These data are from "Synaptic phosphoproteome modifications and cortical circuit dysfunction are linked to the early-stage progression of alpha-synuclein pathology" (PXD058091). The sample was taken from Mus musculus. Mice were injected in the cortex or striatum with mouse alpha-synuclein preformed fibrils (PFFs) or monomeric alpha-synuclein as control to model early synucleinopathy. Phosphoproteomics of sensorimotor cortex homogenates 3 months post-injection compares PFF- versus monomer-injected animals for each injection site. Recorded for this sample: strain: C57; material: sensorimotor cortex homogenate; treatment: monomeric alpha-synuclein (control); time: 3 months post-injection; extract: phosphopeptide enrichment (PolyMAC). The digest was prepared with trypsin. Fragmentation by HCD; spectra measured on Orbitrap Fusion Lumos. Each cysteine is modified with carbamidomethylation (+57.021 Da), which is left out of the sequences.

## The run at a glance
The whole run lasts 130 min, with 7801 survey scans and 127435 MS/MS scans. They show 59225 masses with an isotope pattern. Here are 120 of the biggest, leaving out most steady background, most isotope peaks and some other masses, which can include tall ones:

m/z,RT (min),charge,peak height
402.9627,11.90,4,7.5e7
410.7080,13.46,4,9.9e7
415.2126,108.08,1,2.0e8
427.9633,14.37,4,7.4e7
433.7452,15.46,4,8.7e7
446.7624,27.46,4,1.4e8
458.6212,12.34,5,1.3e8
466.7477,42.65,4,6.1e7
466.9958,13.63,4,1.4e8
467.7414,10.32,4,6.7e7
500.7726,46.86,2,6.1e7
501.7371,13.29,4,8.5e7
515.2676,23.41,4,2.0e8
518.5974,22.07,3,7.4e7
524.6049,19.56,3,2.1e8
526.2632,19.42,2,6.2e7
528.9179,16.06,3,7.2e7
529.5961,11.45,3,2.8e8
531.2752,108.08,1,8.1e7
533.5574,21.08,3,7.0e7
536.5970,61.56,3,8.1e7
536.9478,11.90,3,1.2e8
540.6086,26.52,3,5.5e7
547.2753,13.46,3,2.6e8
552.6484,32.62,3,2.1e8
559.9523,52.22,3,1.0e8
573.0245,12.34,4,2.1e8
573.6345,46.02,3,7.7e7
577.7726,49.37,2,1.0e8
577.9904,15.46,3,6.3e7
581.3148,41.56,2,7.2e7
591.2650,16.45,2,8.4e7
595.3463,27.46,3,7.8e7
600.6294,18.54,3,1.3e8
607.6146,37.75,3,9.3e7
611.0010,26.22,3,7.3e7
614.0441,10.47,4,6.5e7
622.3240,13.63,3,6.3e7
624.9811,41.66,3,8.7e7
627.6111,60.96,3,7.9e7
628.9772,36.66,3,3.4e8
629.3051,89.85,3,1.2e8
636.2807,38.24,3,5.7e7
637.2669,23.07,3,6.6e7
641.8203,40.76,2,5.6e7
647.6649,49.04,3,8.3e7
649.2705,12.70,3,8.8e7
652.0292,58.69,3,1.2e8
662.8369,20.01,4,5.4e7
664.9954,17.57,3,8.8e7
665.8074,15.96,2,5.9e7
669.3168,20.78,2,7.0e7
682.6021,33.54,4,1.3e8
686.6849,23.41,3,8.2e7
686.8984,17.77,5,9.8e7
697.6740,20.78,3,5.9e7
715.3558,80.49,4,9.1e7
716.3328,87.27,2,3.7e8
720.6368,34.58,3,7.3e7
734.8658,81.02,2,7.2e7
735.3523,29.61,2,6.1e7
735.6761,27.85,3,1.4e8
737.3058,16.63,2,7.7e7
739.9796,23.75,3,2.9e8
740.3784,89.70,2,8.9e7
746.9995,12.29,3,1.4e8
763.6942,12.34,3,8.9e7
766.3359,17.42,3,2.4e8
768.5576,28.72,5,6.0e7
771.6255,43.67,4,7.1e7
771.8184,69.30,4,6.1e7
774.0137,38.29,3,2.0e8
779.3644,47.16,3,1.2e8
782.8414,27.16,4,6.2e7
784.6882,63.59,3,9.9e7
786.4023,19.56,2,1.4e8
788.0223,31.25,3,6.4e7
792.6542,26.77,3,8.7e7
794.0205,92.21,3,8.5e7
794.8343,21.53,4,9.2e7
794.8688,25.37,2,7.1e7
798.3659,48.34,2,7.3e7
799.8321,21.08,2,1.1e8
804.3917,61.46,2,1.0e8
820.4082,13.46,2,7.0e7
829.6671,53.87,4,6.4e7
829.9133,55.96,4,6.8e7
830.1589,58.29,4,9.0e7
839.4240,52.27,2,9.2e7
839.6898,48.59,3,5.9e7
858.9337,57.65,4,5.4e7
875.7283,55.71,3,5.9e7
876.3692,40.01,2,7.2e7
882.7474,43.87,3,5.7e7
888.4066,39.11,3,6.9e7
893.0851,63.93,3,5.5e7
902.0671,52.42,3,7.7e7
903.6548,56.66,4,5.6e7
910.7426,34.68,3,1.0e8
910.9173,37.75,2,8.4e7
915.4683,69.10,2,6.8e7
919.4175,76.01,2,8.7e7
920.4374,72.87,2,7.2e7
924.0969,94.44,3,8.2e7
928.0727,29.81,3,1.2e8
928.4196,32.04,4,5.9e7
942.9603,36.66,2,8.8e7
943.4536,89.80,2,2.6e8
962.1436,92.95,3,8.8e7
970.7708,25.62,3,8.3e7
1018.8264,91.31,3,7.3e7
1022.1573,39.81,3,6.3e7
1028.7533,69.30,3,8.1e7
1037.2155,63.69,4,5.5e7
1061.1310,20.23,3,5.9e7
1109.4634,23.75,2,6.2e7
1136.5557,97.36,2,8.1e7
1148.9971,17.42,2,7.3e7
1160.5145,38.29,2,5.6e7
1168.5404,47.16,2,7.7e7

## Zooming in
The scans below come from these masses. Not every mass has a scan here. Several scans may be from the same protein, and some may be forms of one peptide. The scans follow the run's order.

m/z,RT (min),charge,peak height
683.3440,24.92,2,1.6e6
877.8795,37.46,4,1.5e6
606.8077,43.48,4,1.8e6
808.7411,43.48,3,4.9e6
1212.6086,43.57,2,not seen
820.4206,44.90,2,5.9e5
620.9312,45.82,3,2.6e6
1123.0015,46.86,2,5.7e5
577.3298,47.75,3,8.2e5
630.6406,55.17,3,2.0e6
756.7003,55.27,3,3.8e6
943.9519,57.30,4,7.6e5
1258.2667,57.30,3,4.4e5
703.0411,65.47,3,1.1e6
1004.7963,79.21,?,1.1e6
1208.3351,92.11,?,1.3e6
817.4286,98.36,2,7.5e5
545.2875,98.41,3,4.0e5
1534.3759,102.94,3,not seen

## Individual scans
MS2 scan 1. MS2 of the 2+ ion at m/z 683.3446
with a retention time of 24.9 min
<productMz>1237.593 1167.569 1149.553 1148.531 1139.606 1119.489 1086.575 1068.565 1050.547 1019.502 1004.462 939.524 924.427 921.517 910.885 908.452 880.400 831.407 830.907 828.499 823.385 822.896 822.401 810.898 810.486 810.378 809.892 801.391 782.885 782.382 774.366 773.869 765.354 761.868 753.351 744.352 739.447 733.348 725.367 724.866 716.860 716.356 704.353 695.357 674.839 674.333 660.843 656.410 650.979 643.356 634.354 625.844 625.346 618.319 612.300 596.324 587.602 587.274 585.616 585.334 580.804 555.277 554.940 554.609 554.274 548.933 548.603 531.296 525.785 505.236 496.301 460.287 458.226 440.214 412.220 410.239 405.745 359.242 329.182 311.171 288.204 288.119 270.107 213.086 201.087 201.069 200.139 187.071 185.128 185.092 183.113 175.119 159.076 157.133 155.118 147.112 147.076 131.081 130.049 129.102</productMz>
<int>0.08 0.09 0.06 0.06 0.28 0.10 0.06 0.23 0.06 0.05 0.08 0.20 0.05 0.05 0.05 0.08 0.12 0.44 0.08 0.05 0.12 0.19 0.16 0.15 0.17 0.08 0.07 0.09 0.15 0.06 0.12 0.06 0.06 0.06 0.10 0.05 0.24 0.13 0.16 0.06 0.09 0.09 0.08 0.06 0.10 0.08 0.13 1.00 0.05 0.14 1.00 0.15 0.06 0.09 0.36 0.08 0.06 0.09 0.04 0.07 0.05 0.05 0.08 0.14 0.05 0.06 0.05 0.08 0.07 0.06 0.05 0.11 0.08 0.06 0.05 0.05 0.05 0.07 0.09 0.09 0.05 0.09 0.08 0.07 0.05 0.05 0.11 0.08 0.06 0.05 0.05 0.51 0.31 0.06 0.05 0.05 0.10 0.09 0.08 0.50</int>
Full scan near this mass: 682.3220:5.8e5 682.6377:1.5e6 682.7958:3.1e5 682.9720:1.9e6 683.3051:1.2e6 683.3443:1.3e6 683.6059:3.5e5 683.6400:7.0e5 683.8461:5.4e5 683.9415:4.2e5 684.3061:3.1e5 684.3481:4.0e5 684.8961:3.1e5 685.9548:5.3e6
Labelled peaks:
  175.119 y1 +R
  288.204 y2 +L
  359.242 y3 +A
  460.287 y4 +T
  656.410 y6 +PV
  908.452 y8 +AT[+79.9663]
  1237.593 y11 +AEE
  200.139 b2 +KA
  329.182 b3 +E
  458.226 b4 +E
  739.447 y7-H3PO4
  810.486 y8-H3PO4
  405.745 y8-H3PO4(2+)
  939.524 y9-H3PO4
  1019.502 y9-H2O
  1068.565 y10-H3PO4
  1148.531 y10-H2O
  1139.606 y11-H3PO4
  183.113 b2-NH3
  311.171 b3-H2O
  440.214 b4-H2O
  612.300 b6-H3PO4
  587.274 b11-H2O(2+)
  634.354 parent-H3PO4(2+)
  674.333 parent-H2O(2+)
  674.839 parent-NH3(2+)
  157.133 int AL-CO
  185.128 int AL
  201.087 int AE
Proposed peptides: {"KAEEAT[+79.9663]PVTALR": "99%"}
From: Band 4.1-like protein 3 (Epb41l3, Q9WV92)

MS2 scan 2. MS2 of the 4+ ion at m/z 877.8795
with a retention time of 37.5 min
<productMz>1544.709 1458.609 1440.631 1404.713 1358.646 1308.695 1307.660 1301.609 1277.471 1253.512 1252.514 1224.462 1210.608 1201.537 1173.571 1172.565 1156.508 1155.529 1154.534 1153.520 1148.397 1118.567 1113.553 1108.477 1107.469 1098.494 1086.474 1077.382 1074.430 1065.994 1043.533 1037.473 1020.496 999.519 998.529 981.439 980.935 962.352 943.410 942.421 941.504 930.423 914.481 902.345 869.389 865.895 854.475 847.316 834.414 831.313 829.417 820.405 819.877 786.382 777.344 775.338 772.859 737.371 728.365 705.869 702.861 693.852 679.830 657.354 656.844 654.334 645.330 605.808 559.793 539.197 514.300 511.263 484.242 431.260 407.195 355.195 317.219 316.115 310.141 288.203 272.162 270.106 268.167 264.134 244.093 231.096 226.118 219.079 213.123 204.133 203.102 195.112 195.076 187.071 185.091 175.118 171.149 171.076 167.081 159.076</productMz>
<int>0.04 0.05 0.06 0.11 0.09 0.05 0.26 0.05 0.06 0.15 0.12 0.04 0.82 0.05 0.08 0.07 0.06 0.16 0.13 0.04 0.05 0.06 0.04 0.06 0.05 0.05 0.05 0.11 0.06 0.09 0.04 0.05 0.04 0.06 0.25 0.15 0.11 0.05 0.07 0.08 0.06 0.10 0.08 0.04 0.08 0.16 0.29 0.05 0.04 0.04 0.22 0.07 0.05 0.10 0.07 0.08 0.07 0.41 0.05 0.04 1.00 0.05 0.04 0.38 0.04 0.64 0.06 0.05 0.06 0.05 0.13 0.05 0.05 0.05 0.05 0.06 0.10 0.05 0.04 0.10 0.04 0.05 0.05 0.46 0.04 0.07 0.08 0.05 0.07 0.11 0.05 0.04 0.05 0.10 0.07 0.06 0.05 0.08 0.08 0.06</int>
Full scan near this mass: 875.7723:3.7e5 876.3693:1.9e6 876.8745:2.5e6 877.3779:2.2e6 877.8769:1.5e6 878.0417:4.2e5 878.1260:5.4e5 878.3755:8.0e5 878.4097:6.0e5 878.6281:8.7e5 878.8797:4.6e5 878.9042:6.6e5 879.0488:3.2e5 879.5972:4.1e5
Labelled peaks:
  204.133 y2 +GK
  317.219 y3 +L
  431.260 y4 +N
  657.354 y6 +PE
  914.481 y8 +KE
  1043.533 y9 +E
  1172.565 y10 +E
  1301.609 y11 +E
  1358.646 y12 +G
  679.830 y12(2+)
  1544.709 y14 +GE
  772.859 y14(2+)
  865.895 y16(2+) +GE
  930.423 y17(2+) +E
  980.935 y18(2+) +T
  1037.473 y19(2+) +L
  1065.994 y20(2+) +G
  847.316 b8
  962.352 b9 +D
  1077.382 b10 +D
  539.197 b10(2+)
  1148.397 b11 +A
  1277.471 b12 +E
  1224.462 b24-H2O(2+)
  219.079 a2
  981.439 y18(2+) iso1
  1173.571 y10 iso1
Proposed peptides: {"DMKGGQDDDDAETGLTEGEGEGEEEKEPENLGK": "90%"}
From: Synaptotagmin-2 (Syt2, P46097)

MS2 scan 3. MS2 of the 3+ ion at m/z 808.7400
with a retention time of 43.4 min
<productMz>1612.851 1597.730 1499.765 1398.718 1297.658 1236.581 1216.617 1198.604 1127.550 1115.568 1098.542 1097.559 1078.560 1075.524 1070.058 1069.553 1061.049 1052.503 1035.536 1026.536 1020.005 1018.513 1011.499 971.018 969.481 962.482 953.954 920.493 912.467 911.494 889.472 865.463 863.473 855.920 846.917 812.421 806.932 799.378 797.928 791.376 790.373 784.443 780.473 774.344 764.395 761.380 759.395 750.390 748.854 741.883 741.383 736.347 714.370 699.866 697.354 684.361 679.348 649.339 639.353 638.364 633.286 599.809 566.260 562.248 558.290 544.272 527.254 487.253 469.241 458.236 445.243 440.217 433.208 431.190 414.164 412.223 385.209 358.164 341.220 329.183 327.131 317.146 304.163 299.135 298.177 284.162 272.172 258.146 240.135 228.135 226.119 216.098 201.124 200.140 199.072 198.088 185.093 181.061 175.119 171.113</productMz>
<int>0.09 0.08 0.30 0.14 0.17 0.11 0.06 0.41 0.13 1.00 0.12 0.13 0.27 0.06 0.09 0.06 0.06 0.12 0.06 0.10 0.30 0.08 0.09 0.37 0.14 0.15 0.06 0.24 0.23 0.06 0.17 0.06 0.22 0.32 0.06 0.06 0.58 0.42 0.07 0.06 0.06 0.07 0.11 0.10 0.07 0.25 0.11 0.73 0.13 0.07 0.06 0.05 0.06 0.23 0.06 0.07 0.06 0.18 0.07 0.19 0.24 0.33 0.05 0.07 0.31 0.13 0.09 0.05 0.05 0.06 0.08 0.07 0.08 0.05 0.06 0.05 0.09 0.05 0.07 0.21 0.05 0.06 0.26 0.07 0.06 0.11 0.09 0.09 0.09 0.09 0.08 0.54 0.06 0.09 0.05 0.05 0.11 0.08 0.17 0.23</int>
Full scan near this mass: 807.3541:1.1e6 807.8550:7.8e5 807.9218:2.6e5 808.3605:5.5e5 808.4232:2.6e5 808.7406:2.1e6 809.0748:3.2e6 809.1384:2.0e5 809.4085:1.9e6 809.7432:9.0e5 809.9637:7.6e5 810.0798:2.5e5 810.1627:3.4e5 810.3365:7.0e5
Labelled peaks:
  175.119 y1 +R
  304.163 y2 +E
  433.208 y3 +E
  562.248 y4 +E
  633.286 y5 +A
  317.146 y5(2+)
  761.380 y6 +K
  889.472 y7 +K
  445.243 y7(2+)
  1018.513 y8 +E
  1115.568 y9 +P
  558.290 y9(2+)
  748.854 y12(2+) +TVT[+79.9663]
  1597.730 y13 +T
  799.378 y13(2+)
  855.920 y14(2+) +I
  912.467 y15(2+) +L
  969.481 y16(2+) +N
  1020.005 y17(2+) +T
  1127.550 y19(2+) +SQ
  171.113 b2 +GI
  258.146 b3 +S
  487.253 b5 +QT
  714.370 b7 +NL
  1097.559 y9-H2O
  1098.542 y9-NH3
  1198.604 y10-H3PO4
  599.809 y10-H3PO4(2+)
  1297.658 y11-H3PO4
  649.339 y11-H3PO4(2+)
  1398.718 y12-H3PO4
  699.866 y12-H3PO4(2+)
  1499.765 y13-H3PO4
  750.390 y13-H3PO4(2+)
  790.373 y13-H2O(2+)
  1612.851 y14-H3PO4
  806.932 y14-H3PO4(2+)
  846.917 y14-H2O(2+)
  863.473 y15-H3PO4(2+)
  920.493 y16-H3PO4(2+)
  971.018 y17-H3PO4(2+)
  1011.499 y17-NH3(2+)
  1075.524 y18-NH3(2+)
  1078.560 y19-H3PO4(2+)
  240.135 b3-H2O
  469.241 b5-H2O
  697.354 b7-NH3
  911.494 b9-NH3
  1052.503 b19-NH3(2+)
  198.088 int SQ-H2O
  200.140 int KA
  201.124 int IS
  216.098 int SQ
  228.135 int NL
  329.183 int ISQ
  341.220 int NLI
  431.190 int SQTN
Proposed peptides: {"GISQTNLITTVT[+79.9663]PEKKAEEER": "99%"}
From: Band 4.1-like protein 3 (Epb41l3, Q9WV92)

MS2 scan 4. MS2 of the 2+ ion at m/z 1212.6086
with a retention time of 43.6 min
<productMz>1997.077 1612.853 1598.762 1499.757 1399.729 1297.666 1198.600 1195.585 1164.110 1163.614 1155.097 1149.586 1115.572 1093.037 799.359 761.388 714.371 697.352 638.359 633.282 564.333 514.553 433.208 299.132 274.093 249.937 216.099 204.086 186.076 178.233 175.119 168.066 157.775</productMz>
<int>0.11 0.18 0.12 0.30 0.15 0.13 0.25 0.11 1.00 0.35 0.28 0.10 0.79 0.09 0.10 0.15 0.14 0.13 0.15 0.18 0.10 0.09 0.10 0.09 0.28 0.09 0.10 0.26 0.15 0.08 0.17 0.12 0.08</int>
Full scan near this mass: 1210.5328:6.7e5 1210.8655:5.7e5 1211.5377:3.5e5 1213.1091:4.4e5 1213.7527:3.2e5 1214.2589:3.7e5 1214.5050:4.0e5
The same neutral mass as scan 3, in a different charge state and at about the same time. The peaks in common include scan 3's b7, y1, y3, y5, y6 and y9.
Labelled peaks:
  175.119 y1 +R
  433.208 y3 +EE
  633.282 y5 +AE
  761.388 y6 +K
  1115.572 y9 +PEK
  714.371 b7
  1198.600 y10-H3PO4
  1297.666 y11-H3PO4
  1499.757 y13-H3PO4
  1612.853 y14-H3PO4
  697.352 b7-NH3
  1163.614 parent-H3PO4(2+)
  216.099 int SQ
Proposed peptides: {"GISQTNLITTVT[+79.9663]PEKKAEEER": "90%"}
From: Band 4.1-like protein 3 (Epb41l3, Q9WV92)

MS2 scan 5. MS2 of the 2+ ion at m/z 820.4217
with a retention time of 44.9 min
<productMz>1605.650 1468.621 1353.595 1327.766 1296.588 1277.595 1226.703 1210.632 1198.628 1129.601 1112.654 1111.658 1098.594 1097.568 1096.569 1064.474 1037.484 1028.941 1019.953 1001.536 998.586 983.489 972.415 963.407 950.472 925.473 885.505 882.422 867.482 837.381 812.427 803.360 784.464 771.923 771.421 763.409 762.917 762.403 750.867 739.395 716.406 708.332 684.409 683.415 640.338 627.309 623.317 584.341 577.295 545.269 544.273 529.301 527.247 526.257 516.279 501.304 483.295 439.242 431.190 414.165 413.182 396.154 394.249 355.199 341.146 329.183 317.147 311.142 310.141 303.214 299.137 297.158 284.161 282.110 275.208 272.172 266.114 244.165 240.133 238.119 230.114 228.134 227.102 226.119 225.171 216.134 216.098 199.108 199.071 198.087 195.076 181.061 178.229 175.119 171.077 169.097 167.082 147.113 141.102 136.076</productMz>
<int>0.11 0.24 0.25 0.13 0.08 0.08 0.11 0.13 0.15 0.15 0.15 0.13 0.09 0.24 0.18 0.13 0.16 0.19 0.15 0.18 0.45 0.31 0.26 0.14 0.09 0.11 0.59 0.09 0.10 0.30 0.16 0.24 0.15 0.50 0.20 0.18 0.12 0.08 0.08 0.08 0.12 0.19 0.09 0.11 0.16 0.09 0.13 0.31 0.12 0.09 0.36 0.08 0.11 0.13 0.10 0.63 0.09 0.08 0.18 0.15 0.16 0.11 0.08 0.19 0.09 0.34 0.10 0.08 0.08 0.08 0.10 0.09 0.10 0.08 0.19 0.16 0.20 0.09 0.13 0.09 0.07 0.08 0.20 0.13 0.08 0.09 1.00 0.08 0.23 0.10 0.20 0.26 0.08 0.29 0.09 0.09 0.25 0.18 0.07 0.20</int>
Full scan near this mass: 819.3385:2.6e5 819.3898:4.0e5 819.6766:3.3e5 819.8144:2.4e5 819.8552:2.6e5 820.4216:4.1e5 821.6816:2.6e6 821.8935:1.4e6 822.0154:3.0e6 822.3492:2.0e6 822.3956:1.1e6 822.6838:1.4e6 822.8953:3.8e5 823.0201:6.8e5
Labelled peaks:
  147.113 y1 +K
  275.208 y2 +K
  501.304 y4 +PE
  882.422 y7 +TVT[+79.9663]
  983.489 y8 +T
  1096.569 y9 +I
  216.098 b2 +SQ
  317.147 b3 +T
  431.190 b4 +N
  544.273 b5 +L
  483.295 y4-H2O
  584.341 y5-H3PO4
  683.415 y6-H3PO4
  784.464 y7-H3PO4
  885.505 y8-H3PO4
  998.586 y9-H3PO4
  1111.658 y10-H3PO4
  198.087 b2-H2O
  199.071 b2-NH3
  299.137 b3-H2O
  413.182 b4-H2O
  414.165 b4-NH3
  526.257 b5-H2O
  527.247 b5-NH3
  640.338 b6-NH3
  516.279 a5
  771.421 parent-H3PO4(2+)
  329.183 int TNL
  355.199 int PEK
  1097.568 y9 iso1
  1112.654 y10-H3PO4 iso1
Proposed peptides: {"SQTNLITTVT[+79.9663]PEKK": "99%"}
From: Band 4.1-like protein 3 (Epb41l3, Q9WV92)

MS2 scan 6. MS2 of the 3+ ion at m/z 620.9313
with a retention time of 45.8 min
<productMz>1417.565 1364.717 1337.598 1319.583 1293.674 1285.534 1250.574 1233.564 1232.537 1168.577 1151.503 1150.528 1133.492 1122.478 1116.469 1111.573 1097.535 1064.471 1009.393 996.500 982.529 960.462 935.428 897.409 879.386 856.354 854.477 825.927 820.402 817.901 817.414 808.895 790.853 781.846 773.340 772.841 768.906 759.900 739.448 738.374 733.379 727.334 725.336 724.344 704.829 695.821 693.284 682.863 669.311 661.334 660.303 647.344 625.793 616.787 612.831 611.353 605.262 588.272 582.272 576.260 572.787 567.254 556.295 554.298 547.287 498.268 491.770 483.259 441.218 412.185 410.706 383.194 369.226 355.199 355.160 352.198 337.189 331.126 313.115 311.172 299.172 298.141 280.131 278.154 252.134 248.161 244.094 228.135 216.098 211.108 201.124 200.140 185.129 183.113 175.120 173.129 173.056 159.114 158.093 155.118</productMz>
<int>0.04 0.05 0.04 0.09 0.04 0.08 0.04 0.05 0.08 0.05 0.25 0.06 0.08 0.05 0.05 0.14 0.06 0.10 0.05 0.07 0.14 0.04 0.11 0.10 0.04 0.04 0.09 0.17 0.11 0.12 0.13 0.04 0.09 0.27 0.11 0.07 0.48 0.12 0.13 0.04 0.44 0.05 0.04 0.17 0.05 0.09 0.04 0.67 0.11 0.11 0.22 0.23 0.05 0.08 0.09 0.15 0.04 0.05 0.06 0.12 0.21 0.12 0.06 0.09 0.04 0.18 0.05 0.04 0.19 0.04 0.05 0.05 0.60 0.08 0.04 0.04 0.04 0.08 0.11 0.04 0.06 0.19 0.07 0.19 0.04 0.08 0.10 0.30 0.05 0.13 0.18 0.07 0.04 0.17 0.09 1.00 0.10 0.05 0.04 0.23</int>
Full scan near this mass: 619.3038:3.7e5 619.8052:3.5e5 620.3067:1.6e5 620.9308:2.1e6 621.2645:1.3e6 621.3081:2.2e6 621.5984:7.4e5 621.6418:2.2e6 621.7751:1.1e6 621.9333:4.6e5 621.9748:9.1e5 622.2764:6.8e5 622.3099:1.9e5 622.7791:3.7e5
Labelled peaks:
  278.154 y2 +MK
  441.218 y3 +Y
  554.298 y4 +I
  820.402 y6 +HE
  410.706 y6(2+)
  935.428 y7 +N[+0.9840]
  1064.471 y8 +E
  1151.503 y9 +S
  576.260 y9(2+)
  1250.574 y10 +V
  625.793 y10(2+)
  1417.565 y11 +S[+79.9663]
  201.124 b2 +SL
  1133.492 y9-H2O
  567.254 y9-H2O(2+)
  616.787 y10-H2O(2+)
  1319.583 y11-H3PO4
  660.303 y11-H3PO4(2+)
  695.821 y12-H3PO4(2+)
  781.846 y14-H3PO4(2+)
  183.113 b2-H2O
  298.141 b3-H2O
  355.160 b4-H2O
  605.262 b12-H3PO4(2+)
  173.129 a2
  588.272 parent-H3PO4(3+)
  244.094 int DGA
Proposed peptides: {"SLDGAS[+79.9663]VSEN[+0.9840]HEIYMK": "65%"}
From: Band 4.1-like protein 3 (Epb41l3, Q9WV92), if the peptide is right

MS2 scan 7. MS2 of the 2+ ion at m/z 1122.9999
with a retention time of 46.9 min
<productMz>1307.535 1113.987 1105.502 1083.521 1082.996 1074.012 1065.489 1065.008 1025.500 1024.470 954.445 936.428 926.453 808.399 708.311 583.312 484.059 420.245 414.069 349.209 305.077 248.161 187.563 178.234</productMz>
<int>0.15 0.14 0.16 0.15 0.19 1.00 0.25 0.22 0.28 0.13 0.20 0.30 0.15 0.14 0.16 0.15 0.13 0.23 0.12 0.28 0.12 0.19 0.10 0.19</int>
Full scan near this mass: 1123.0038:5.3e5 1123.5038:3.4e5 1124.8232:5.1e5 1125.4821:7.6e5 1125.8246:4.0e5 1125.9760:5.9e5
Labelled peaks:
  248.161 y2 +TK
  349.209 y3 +T
  420.245 y4 +A
  583.312 y5 +Y
  926.453 y9
  708.311 b6-H3PO4
  936.428 b8-H3PO4
  1074.012 parent-H3PO4(2+)
  1113.987 parent-H2O(2+)
Proposed peptides: {"YTMSRS[+79.9663]LDGEVGTGQYATTK": "40%", "YTMS[+79.9663]RSLDGEVGTGQYATTK": "30%", "YT[+79.9663]MSRSLDGEVGTGQYATTK": "15%"}
From: a variant or close relative of Band 4.1-like protein 3 (Epb41l3, Q9WV92)

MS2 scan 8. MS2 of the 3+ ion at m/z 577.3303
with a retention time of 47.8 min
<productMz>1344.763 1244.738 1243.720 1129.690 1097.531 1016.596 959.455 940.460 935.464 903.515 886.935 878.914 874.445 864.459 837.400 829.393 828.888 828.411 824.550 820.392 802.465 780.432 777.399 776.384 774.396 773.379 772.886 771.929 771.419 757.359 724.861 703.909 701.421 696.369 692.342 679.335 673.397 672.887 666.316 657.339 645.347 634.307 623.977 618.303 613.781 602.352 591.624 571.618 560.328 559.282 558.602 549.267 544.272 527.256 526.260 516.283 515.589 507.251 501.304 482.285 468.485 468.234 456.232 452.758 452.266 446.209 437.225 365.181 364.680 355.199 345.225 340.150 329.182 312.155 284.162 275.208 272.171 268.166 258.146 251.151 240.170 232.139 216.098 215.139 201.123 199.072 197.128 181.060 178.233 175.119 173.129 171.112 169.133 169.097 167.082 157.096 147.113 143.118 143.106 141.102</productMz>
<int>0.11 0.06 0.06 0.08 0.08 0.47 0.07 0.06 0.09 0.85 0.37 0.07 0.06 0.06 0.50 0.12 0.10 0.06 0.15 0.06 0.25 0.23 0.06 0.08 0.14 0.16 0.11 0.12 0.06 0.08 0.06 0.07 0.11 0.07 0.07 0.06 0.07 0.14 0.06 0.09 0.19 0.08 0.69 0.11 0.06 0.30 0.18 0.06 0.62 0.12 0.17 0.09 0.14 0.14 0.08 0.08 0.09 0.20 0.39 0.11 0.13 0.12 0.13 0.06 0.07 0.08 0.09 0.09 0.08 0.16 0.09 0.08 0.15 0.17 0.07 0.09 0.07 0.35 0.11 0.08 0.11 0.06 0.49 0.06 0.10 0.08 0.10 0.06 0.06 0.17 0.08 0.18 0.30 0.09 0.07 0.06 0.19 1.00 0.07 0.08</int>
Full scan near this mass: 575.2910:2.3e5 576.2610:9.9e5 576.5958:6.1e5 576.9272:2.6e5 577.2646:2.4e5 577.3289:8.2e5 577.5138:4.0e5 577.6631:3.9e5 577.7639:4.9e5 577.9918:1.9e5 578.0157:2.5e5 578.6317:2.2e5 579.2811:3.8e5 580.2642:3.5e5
Compared with scan 5, the neutral mass is about 90.14 Da heavier. Recurring here: scan 5's y1, y2 and y4.
Labelled peaks:
  147.113 y1 +K
  275.208 y2 +K
  501.304 y4 +PE
  251.151 y4(2+)
  602.352 y5 +T
  701.421 y6 +V
  802.465 y7 +T
  903.515 y8 +T
  452.266 y8(2+)
  1016.596 y9 +I
  1129.690 y10 +L
  1243.720 y11 +N
  1344.763 y12 +T
  672.887 y12(2+)
  780.432 y14(2+) +SQ
  171.112 b2 +GI
  258.146 b3 +S
  771.419 y14-H2O(2+)
  771.929 y14-NH3(2+)
  696.369 b7-H2O
  143.118 a2
  329.182 int ISQ
  355.199 int PEK
Proposed peptides: {"GISQTNLITTVTPEKK": "99%"}
From: Band 4.1-like protein 3 (Epb41l3, Q9WV92)

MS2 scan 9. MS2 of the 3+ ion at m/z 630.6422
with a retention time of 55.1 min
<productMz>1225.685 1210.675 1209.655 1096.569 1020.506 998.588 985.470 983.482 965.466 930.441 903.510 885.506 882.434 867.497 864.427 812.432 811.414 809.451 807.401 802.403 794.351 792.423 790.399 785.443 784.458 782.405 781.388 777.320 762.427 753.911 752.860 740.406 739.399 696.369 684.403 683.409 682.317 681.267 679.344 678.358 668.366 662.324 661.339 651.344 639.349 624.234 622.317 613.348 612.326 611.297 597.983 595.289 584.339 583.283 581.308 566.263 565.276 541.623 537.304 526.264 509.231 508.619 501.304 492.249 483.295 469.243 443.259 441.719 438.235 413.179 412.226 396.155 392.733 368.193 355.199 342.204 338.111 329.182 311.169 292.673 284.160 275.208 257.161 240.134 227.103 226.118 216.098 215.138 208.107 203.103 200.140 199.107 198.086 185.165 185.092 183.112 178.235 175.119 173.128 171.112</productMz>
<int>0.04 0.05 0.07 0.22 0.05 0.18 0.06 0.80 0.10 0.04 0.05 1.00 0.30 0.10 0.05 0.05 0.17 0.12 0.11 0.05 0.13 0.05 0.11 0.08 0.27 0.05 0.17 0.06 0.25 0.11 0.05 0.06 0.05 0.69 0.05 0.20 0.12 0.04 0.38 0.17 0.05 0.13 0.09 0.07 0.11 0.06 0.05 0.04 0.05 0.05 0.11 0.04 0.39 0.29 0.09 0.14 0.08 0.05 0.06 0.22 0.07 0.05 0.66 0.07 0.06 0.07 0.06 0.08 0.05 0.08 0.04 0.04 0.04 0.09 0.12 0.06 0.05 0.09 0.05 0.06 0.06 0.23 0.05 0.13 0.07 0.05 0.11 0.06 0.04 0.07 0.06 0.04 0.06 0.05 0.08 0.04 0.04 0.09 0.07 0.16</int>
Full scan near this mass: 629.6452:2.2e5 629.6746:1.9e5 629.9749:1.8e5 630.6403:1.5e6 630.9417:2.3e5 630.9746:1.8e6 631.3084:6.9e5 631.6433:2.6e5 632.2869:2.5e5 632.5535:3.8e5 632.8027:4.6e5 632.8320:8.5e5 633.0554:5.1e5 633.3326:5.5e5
Relative to scan 8, the neutral mass is about 159.94 Da heavier. The peaks in common include that scan's b2, y2 and y4. Moved by the same mass, divided by the ion's charge: that scan's y12(2+) to 752.860.
Labelled peaks:
  275.208 y2 +KK
  501.304 y4 +PE
  682.317 y5 +T[+79.9663]
  781.388 y6 +V
  882.434 y7 +T
  441.719 y7(2+)
  983.482 y8 +T
  492.249 y8(2+)
  1096.569 y9 +I
  1209.655 y10 +L
  752.860 y12(2+) +T[+79.9663]N
  171.112 b2 +GI
  681.267 b6
  794.351 b7 +L
  483.295 y4-H2O
  584.339 y5-H3PO4
  292.673 y5-H3PO4(2+)
  683.409 y6-H3PO4
  342.204 y6-H3PO4(2+)
  784.458 y7-H3PO4
  864.427 y7-H2O
  392.733 y7-H3PO4(2+)
  885.506 y8-H3PO4
  965.466 y8-H2O
  443.259 y8-H3PO4(2+)
  998.588 y9-H3PO4
  811.414 y14-H3PO4(2+)
  240.134 b3-H2O
  368.193 b4-H2O
  469.243 b5-H3PO4
  583.283 b6-H3PO4
  696.369 b7-H3PO4
  777.320 b7-NH3
  809.451 b8-H3PO4
  597.983 parent-H3PO4(3+)
  185.092 int TT-H2O
  198.086 int SQ-H2O
  199.107 int PE-CO
  203.103 int TT
  215.138 int IT
  216.098 int SQ
  227.103 int PE
  329.182 int ISQ
  355.199 int PEK
Proposed peptides: {"GISQT[+79.9663]NLITTVT[+79.9663]PEKK": "50%", "GIS[+79.9663]QTNLITTVT[+79.9663]PEKK": "45%"}
From: Band 4.1-like protein 3 (Epb41l3, Q9WV92)

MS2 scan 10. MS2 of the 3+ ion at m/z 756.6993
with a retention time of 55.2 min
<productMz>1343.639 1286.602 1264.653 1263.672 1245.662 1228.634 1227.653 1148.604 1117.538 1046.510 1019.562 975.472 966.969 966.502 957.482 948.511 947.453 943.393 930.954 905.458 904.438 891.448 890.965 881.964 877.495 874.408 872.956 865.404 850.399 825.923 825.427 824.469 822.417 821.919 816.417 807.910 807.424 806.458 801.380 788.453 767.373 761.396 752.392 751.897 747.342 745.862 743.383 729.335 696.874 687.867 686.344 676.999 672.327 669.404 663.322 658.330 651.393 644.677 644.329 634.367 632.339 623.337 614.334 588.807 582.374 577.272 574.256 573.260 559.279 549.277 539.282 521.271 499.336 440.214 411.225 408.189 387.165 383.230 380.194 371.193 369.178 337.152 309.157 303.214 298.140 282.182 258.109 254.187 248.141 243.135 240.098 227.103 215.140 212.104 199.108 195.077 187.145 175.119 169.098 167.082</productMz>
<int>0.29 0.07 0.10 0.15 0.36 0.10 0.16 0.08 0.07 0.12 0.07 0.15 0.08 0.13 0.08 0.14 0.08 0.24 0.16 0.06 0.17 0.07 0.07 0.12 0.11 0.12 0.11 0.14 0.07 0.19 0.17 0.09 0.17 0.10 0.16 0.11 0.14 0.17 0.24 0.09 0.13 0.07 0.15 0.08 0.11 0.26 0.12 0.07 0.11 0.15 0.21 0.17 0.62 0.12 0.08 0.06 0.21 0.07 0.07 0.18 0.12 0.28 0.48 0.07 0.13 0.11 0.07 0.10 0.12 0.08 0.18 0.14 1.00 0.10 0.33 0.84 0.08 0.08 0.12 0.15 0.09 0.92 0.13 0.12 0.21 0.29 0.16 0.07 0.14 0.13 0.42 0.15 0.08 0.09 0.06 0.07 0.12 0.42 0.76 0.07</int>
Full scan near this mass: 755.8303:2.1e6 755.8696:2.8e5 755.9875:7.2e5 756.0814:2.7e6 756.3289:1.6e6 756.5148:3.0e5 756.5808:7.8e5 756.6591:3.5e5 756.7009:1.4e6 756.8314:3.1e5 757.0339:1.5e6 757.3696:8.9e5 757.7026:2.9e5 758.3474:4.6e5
Labelled peaks:
  175.119 y1 +R
  303.214 y2 +K
  499.336 y4 +PV
  767.373 y6 +ST[+79.9663]
  904.438 y7 +H
  975.472 y8 +A
  1046.510 y9 +A
  1117.538 y10 +A
  559.279 y10(2+)
  1343.639 y12 +PE
  672.327 y12(2+)
  745.862 y13(2+) +F
  874.408 y15(2+) +EQ
  930.954 y16(2+) +L
  676.999 y18(3+) +PA
  240.098 b2 +[-17.0265]-QQ
  337.152 b3 +P
  408.189 b4 +A
  521.271 b5 +L
  582.374 y5-H3PO4
  663.322 y5-NH3
  669.404 y6-H3PO4
  806.458 y7-H3PO4
  877.495 y8-H3PO4
  1019.562 y10-H3PO4
  1148.604 y11-H3PO4
  1245.662 y12-H3PO4
  623.337 y12-H3PO4(2+)
  696.874 y13-H3PO4(2+)
  801.380 y14-NH3(2+)
  825.427 y15-H3PO4(2+)
  865.404 y15-H2O(2+)
  881.964 y16-H3PO4(2+)
  212.104 a2
  309.157 a3
  380.194 a4
  169.098 int PA
  199.108 int PE-CO
  215.140 int LE-CO
  227.103 int PE
  243.135 int LE
  258.109 int EQ
  282.182 int PAL
  298.140 int PEA
  369.178 int PEAA
  371.193 int LEQ
  411.225 int PALE
  440.214 int PEAAA
  539.282 int PALEQ
  577.272 int PEAAAH
  825.923 y15-H3PO4(2+) iso1
Proposed peptides: {"[-17.0265]-QQPALEQFPEAAAHST[+79.9663]PVKR": "98%"}
From: Band 4.1-like protein 3 (Epb41l3, Q9WV92)

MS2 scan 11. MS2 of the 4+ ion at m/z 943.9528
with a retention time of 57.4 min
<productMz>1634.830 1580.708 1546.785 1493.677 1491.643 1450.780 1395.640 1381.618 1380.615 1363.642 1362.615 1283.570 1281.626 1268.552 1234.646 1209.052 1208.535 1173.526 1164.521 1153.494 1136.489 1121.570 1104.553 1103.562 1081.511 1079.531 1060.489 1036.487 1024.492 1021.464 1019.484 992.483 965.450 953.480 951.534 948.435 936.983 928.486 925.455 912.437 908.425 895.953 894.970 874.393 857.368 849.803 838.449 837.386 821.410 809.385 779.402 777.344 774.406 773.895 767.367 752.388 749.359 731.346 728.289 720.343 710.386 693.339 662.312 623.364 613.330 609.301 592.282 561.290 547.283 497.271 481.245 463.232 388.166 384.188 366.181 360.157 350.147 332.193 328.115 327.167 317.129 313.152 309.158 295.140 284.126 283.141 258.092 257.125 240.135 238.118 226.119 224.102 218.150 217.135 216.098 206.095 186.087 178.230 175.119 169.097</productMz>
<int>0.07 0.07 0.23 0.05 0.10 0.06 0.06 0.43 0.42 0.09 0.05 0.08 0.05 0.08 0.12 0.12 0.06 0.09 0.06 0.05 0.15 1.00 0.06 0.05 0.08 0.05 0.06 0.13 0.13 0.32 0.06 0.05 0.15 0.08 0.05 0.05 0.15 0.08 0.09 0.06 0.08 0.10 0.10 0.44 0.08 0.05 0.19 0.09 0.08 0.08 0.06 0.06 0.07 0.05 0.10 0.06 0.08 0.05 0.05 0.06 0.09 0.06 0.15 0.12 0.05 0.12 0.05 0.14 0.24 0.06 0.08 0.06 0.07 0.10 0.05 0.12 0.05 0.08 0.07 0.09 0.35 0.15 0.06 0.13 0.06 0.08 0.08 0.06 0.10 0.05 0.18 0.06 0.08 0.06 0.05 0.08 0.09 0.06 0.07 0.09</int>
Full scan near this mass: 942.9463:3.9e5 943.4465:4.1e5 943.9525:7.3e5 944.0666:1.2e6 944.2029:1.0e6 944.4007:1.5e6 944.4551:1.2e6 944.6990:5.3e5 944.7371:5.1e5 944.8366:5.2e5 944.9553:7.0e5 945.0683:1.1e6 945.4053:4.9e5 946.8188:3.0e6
Labelled peaks:
  175.119 y1 +R
  623.364 y5
  710.386 y6 +S
  838.449 y7 +Q
  953.480 y8 +D
  1121.570 y10 +PA
  561.290 y10(2+)
  1234.646 y11 +L
  1546.785 y14 +PSQ
  773.895 y14(2+)
  936.983 y18(2+)
  1103.562 y10-H2O
  1104.553 y10-NH3
  992.483 y19-NH3(2+)
  224.102 b3-H3PO4
  481.245 b6-H3PO4
  609.301 b7-H3PO4
  767.367 b9-H3PO4
  240.135 int PAA
  283.141 int GPQ
  284.126 int PAD
  295.140 int PSQ-H2O
  313.152 int PSQ
  327.167 int PAAS
  384.188 int QGTP
  497.271 int PGTQL
Proposed peptides: {"GS[+79.9663]PGSIQGTPCPGTQLGPQPAASPSQLPADQSPHTLR": "45%", "GSPGSIQGT[+79.9663]PCPGTQLGPQPAASPSQLPADQSPHTLR": "25%", "GSPGS[+79.9663]IQGTPCPGTQLGPQPAASPSQLPADQSPHTLR": "20%"}
From: Rho GTPase-activating protein 44 (Arhgap44, Q5SSM3)

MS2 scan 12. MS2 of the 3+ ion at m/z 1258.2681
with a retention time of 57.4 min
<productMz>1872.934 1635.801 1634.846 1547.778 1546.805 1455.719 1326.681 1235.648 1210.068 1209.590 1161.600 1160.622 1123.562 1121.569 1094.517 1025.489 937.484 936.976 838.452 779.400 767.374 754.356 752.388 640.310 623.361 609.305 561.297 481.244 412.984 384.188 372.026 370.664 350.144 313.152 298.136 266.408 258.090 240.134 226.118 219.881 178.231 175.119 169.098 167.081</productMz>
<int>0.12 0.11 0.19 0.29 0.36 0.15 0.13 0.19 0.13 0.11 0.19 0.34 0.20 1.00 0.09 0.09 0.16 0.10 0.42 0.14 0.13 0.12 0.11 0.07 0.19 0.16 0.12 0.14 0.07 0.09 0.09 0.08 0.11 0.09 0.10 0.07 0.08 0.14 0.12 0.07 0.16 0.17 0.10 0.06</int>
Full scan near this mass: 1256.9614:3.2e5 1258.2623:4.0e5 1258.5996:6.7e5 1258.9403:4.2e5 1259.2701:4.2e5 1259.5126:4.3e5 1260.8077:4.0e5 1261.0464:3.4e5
Labelled peaks:
  175.119 y1 +R
  623.361 y5
  838.452 y7 +QS
  1121.569 y10 +PAD
  561.297 y10(2+)
  1546.805 y14
  1872.934 y18
  936.976 y18(2+)
  481.244 b6-H3PO4
  609.305 b7-H3PO4
  767.374 b9-H3PO4
  169.098 int PA
  226.118 int PQ
  240.134 int PAA
  258.090 int PC
  313.152 int PSQ
  384.188 int QGTP
  937.484 y18(2+) iso1
Proposed peptides: {"GS[+79.9663]PGSIQGTPCPGTQLGPQPAASPSQLPADQSPHTLR": "50%", "GSPGS[+79.9663]IQGTPCPGTQLGPQPAASPSQLPADQSPHTLR": "20%", "GSPGSIQGT[+79.9663]PCPGTQLGPQPAASPSQLPADQSPHTLR": "15%"}
From: Rho GTPase-activating protein 44 (Arhgap44, Q5SSM3)

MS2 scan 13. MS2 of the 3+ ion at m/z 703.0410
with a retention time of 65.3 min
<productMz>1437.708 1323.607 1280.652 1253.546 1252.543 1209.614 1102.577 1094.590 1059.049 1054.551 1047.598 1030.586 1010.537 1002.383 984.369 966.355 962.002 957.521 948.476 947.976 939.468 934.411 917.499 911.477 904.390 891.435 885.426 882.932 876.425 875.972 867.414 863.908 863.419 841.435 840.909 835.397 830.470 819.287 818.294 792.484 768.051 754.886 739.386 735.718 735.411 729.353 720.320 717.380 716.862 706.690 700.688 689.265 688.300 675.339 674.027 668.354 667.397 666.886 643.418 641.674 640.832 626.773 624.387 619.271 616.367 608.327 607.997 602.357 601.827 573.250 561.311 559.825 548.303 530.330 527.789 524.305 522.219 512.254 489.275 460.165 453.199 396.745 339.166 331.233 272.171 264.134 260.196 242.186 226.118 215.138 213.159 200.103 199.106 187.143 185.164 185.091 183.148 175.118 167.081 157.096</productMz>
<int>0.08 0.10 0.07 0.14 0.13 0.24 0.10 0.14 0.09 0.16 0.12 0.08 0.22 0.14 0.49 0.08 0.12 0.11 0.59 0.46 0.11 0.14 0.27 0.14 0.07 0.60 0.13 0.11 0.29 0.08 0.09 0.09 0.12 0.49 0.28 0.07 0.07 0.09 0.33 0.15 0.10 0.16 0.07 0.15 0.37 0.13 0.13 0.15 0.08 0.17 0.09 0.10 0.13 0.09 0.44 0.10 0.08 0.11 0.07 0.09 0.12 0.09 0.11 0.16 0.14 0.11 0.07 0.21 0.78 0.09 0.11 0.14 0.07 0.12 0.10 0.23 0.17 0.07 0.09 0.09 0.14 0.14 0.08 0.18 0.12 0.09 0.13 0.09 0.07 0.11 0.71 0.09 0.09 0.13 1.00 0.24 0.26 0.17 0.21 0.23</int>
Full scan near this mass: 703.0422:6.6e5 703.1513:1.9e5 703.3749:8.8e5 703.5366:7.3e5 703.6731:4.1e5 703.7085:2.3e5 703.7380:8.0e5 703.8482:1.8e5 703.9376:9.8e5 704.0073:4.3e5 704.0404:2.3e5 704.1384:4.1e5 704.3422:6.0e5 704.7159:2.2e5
Labelled peaks:
  260.196 y2 +IK
  331.233 y3 +A
  530.330 y5 +AQ
  643.418 y6 +L
  957.521 y9 +DQA
  1094.590 y10 +H
  1209.614 y11 +D
  754.886 y14(2+) +ADI
  840.909 y16(2+) +GD
  891.435 y17(2+) +T
  947.976 y18(2+) +I
  213.159 b2 +IV
  242.186 y2-H2O
  882.932 y17-NH3(2+)
  939.468 y18-NH3(2+)
  185.164 a2
  948.476 y18(2+) iso1
Proposed peptides: {"IVITGDADIDHDQALAQAIK": "99%"}
From: Band 4.1-like protein 3 (Epb41l3, Q9WV92)

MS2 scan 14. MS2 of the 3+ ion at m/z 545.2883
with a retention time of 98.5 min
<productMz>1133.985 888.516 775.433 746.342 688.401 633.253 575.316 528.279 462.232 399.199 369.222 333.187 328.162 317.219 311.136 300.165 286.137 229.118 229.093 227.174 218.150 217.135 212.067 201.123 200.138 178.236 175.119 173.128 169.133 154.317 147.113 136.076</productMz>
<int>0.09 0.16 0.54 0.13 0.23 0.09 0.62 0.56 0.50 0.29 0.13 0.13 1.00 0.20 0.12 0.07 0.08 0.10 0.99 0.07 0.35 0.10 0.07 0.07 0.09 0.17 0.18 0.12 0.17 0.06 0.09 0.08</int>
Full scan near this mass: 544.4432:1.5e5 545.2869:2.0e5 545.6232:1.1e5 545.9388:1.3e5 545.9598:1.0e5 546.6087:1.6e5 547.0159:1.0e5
Labelled peaks:
  175.119 y1 +R
  333.187 y3 +SA
  462.232 y4 +E
  575.316 y5 +L
  688.401 y6 +L
  775.433 y7 +S
  888.516 y8 +L
  633.253 b6
  746.342 b7 +I
  217.135 a2
Proposed peptides: {"LMDGSEILSLLESAR": "99%"}
From: Band 4.1-like protein 3 (Epb41l3, Q9WV92)

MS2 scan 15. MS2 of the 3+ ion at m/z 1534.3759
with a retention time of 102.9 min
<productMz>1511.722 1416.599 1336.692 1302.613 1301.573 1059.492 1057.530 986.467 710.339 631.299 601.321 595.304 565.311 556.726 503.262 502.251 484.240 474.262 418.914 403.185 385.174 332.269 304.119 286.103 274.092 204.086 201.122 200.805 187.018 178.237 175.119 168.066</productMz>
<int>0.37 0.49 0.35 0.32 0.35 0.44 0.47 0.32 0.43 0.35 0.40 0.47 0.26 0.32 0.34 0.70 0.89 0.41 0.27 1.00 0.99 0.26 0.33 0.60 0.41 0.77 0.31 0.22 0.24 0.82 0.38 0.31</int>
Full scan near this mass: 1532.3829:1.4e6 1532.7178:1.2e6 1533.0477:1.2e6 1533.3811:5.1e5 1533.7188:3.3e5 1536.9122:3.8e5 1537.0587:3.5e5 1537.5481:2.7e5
Labelled peaks:
  175.119 y1 +R
  595.304 y4 +ICF
  710.339 y5 +D
  986.467 y7 +LY
  1057.530 y8 +A
  1301.573 y10 +N[+0.9840]E
  1416.599 y11 +D
  403.185 b4
  502.251 b5 +V
  601.321 b6 +V
  385.174 b4-H2O
  484.240 b5-H2O
  201.122 int TV
Proposed peptides: {"VSDTVVEPY[+79.9663]NATLSVHQLVENTDETYSIDN[+0.9840]EALYDICFR": "65%", "VSDTVVEPYNATLSVHQLVENTDETYS[+79.9663]IDNEALYDICFR with an M+1 precursor": "5%"}
From: Tubulin beta-2A chain (Tubb2a, Q7TMM9), if the peptide is right

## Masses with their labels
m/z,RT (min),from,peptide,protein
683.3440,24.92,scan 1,KAEEAT[+79.9663]PVTALR,Epb41l3
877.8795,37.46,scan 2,DMKGGQDDDDAETGLTEGEGEGEEEKEPENLGK,Syt2
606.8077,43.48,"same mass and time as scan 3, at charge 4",GISQTNLITTVT[+79.9663]PEKKAEEER,Epb41l3
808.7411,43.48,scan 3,GISQTNLITTVT[+79.9663]PEKKAEEER,Epb41l3
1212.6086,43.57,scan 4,GISQTNLITTVT[+79.9663]PEKKAEEER,Epb41l3
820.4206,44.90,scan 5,SQTNLITTVT[+79.9663]PEKK,Epb41l3
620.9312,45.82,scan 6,SLDGAS[+79.9663]VSEN[+0.9840]HEIYMK (uncertain),"Epb41l3, if the peptide is right"
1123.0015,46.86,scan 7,YTMSRS[+79.9663]LDGEVGTGQYATTK (site uncertain),a variant or close relative of Epb41l3
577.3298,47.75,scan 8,GISQTNLITTVTPEKK,Epb41l3
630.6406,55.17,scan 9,GISQT[+79.9663]NLITTVT[+79.9663]PEKK (site uncertain),Epb41l3
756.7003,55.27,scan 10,[-17.0265]-QQPALEQFPEAAAHST[+79.9663]PVKR,Epb41l3
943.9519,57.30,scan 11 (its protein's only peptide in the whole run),GS[+79.9663]PGSIQGTPCPGTQLGPQPAASPSQLPADQSPHTLR (site uncertain),Arhgap44 (rests on one peptide)
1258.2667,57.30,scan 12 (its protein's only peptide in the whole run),GS[+79.9663]PGSIQGTPCPGTQLGPQPAASPSQLPADQSPHTLR (site uncertain),Arhgap44 (rests on one peptide)
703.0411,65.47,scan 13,IVITGDADIDHDQALAQAIK,Epb41l3
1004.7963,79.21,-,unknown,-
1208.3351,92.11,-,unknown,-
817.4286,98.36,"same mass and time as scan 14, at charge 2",LMDGSEILSLLESAR,Epb41l3
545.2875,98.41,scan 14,LMDGSEILSLLESAR,Epb41l3
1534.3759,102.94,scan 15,VSDTVVEPY[+79.9663]NATLSVHQLVENTDETYSIDN[+0.9840]EALYDICFR (uncertain),"Tubb2a, if the peptide is right"

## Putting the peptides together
- Scans 1, 3, 4, 5, 7, 8, 9, 10, 13 and 14: 8 peptides of Band 4.1-like protein 3 (Epb41l3, Q9WV92) or of its close relatives. Scan 6 may belong here too.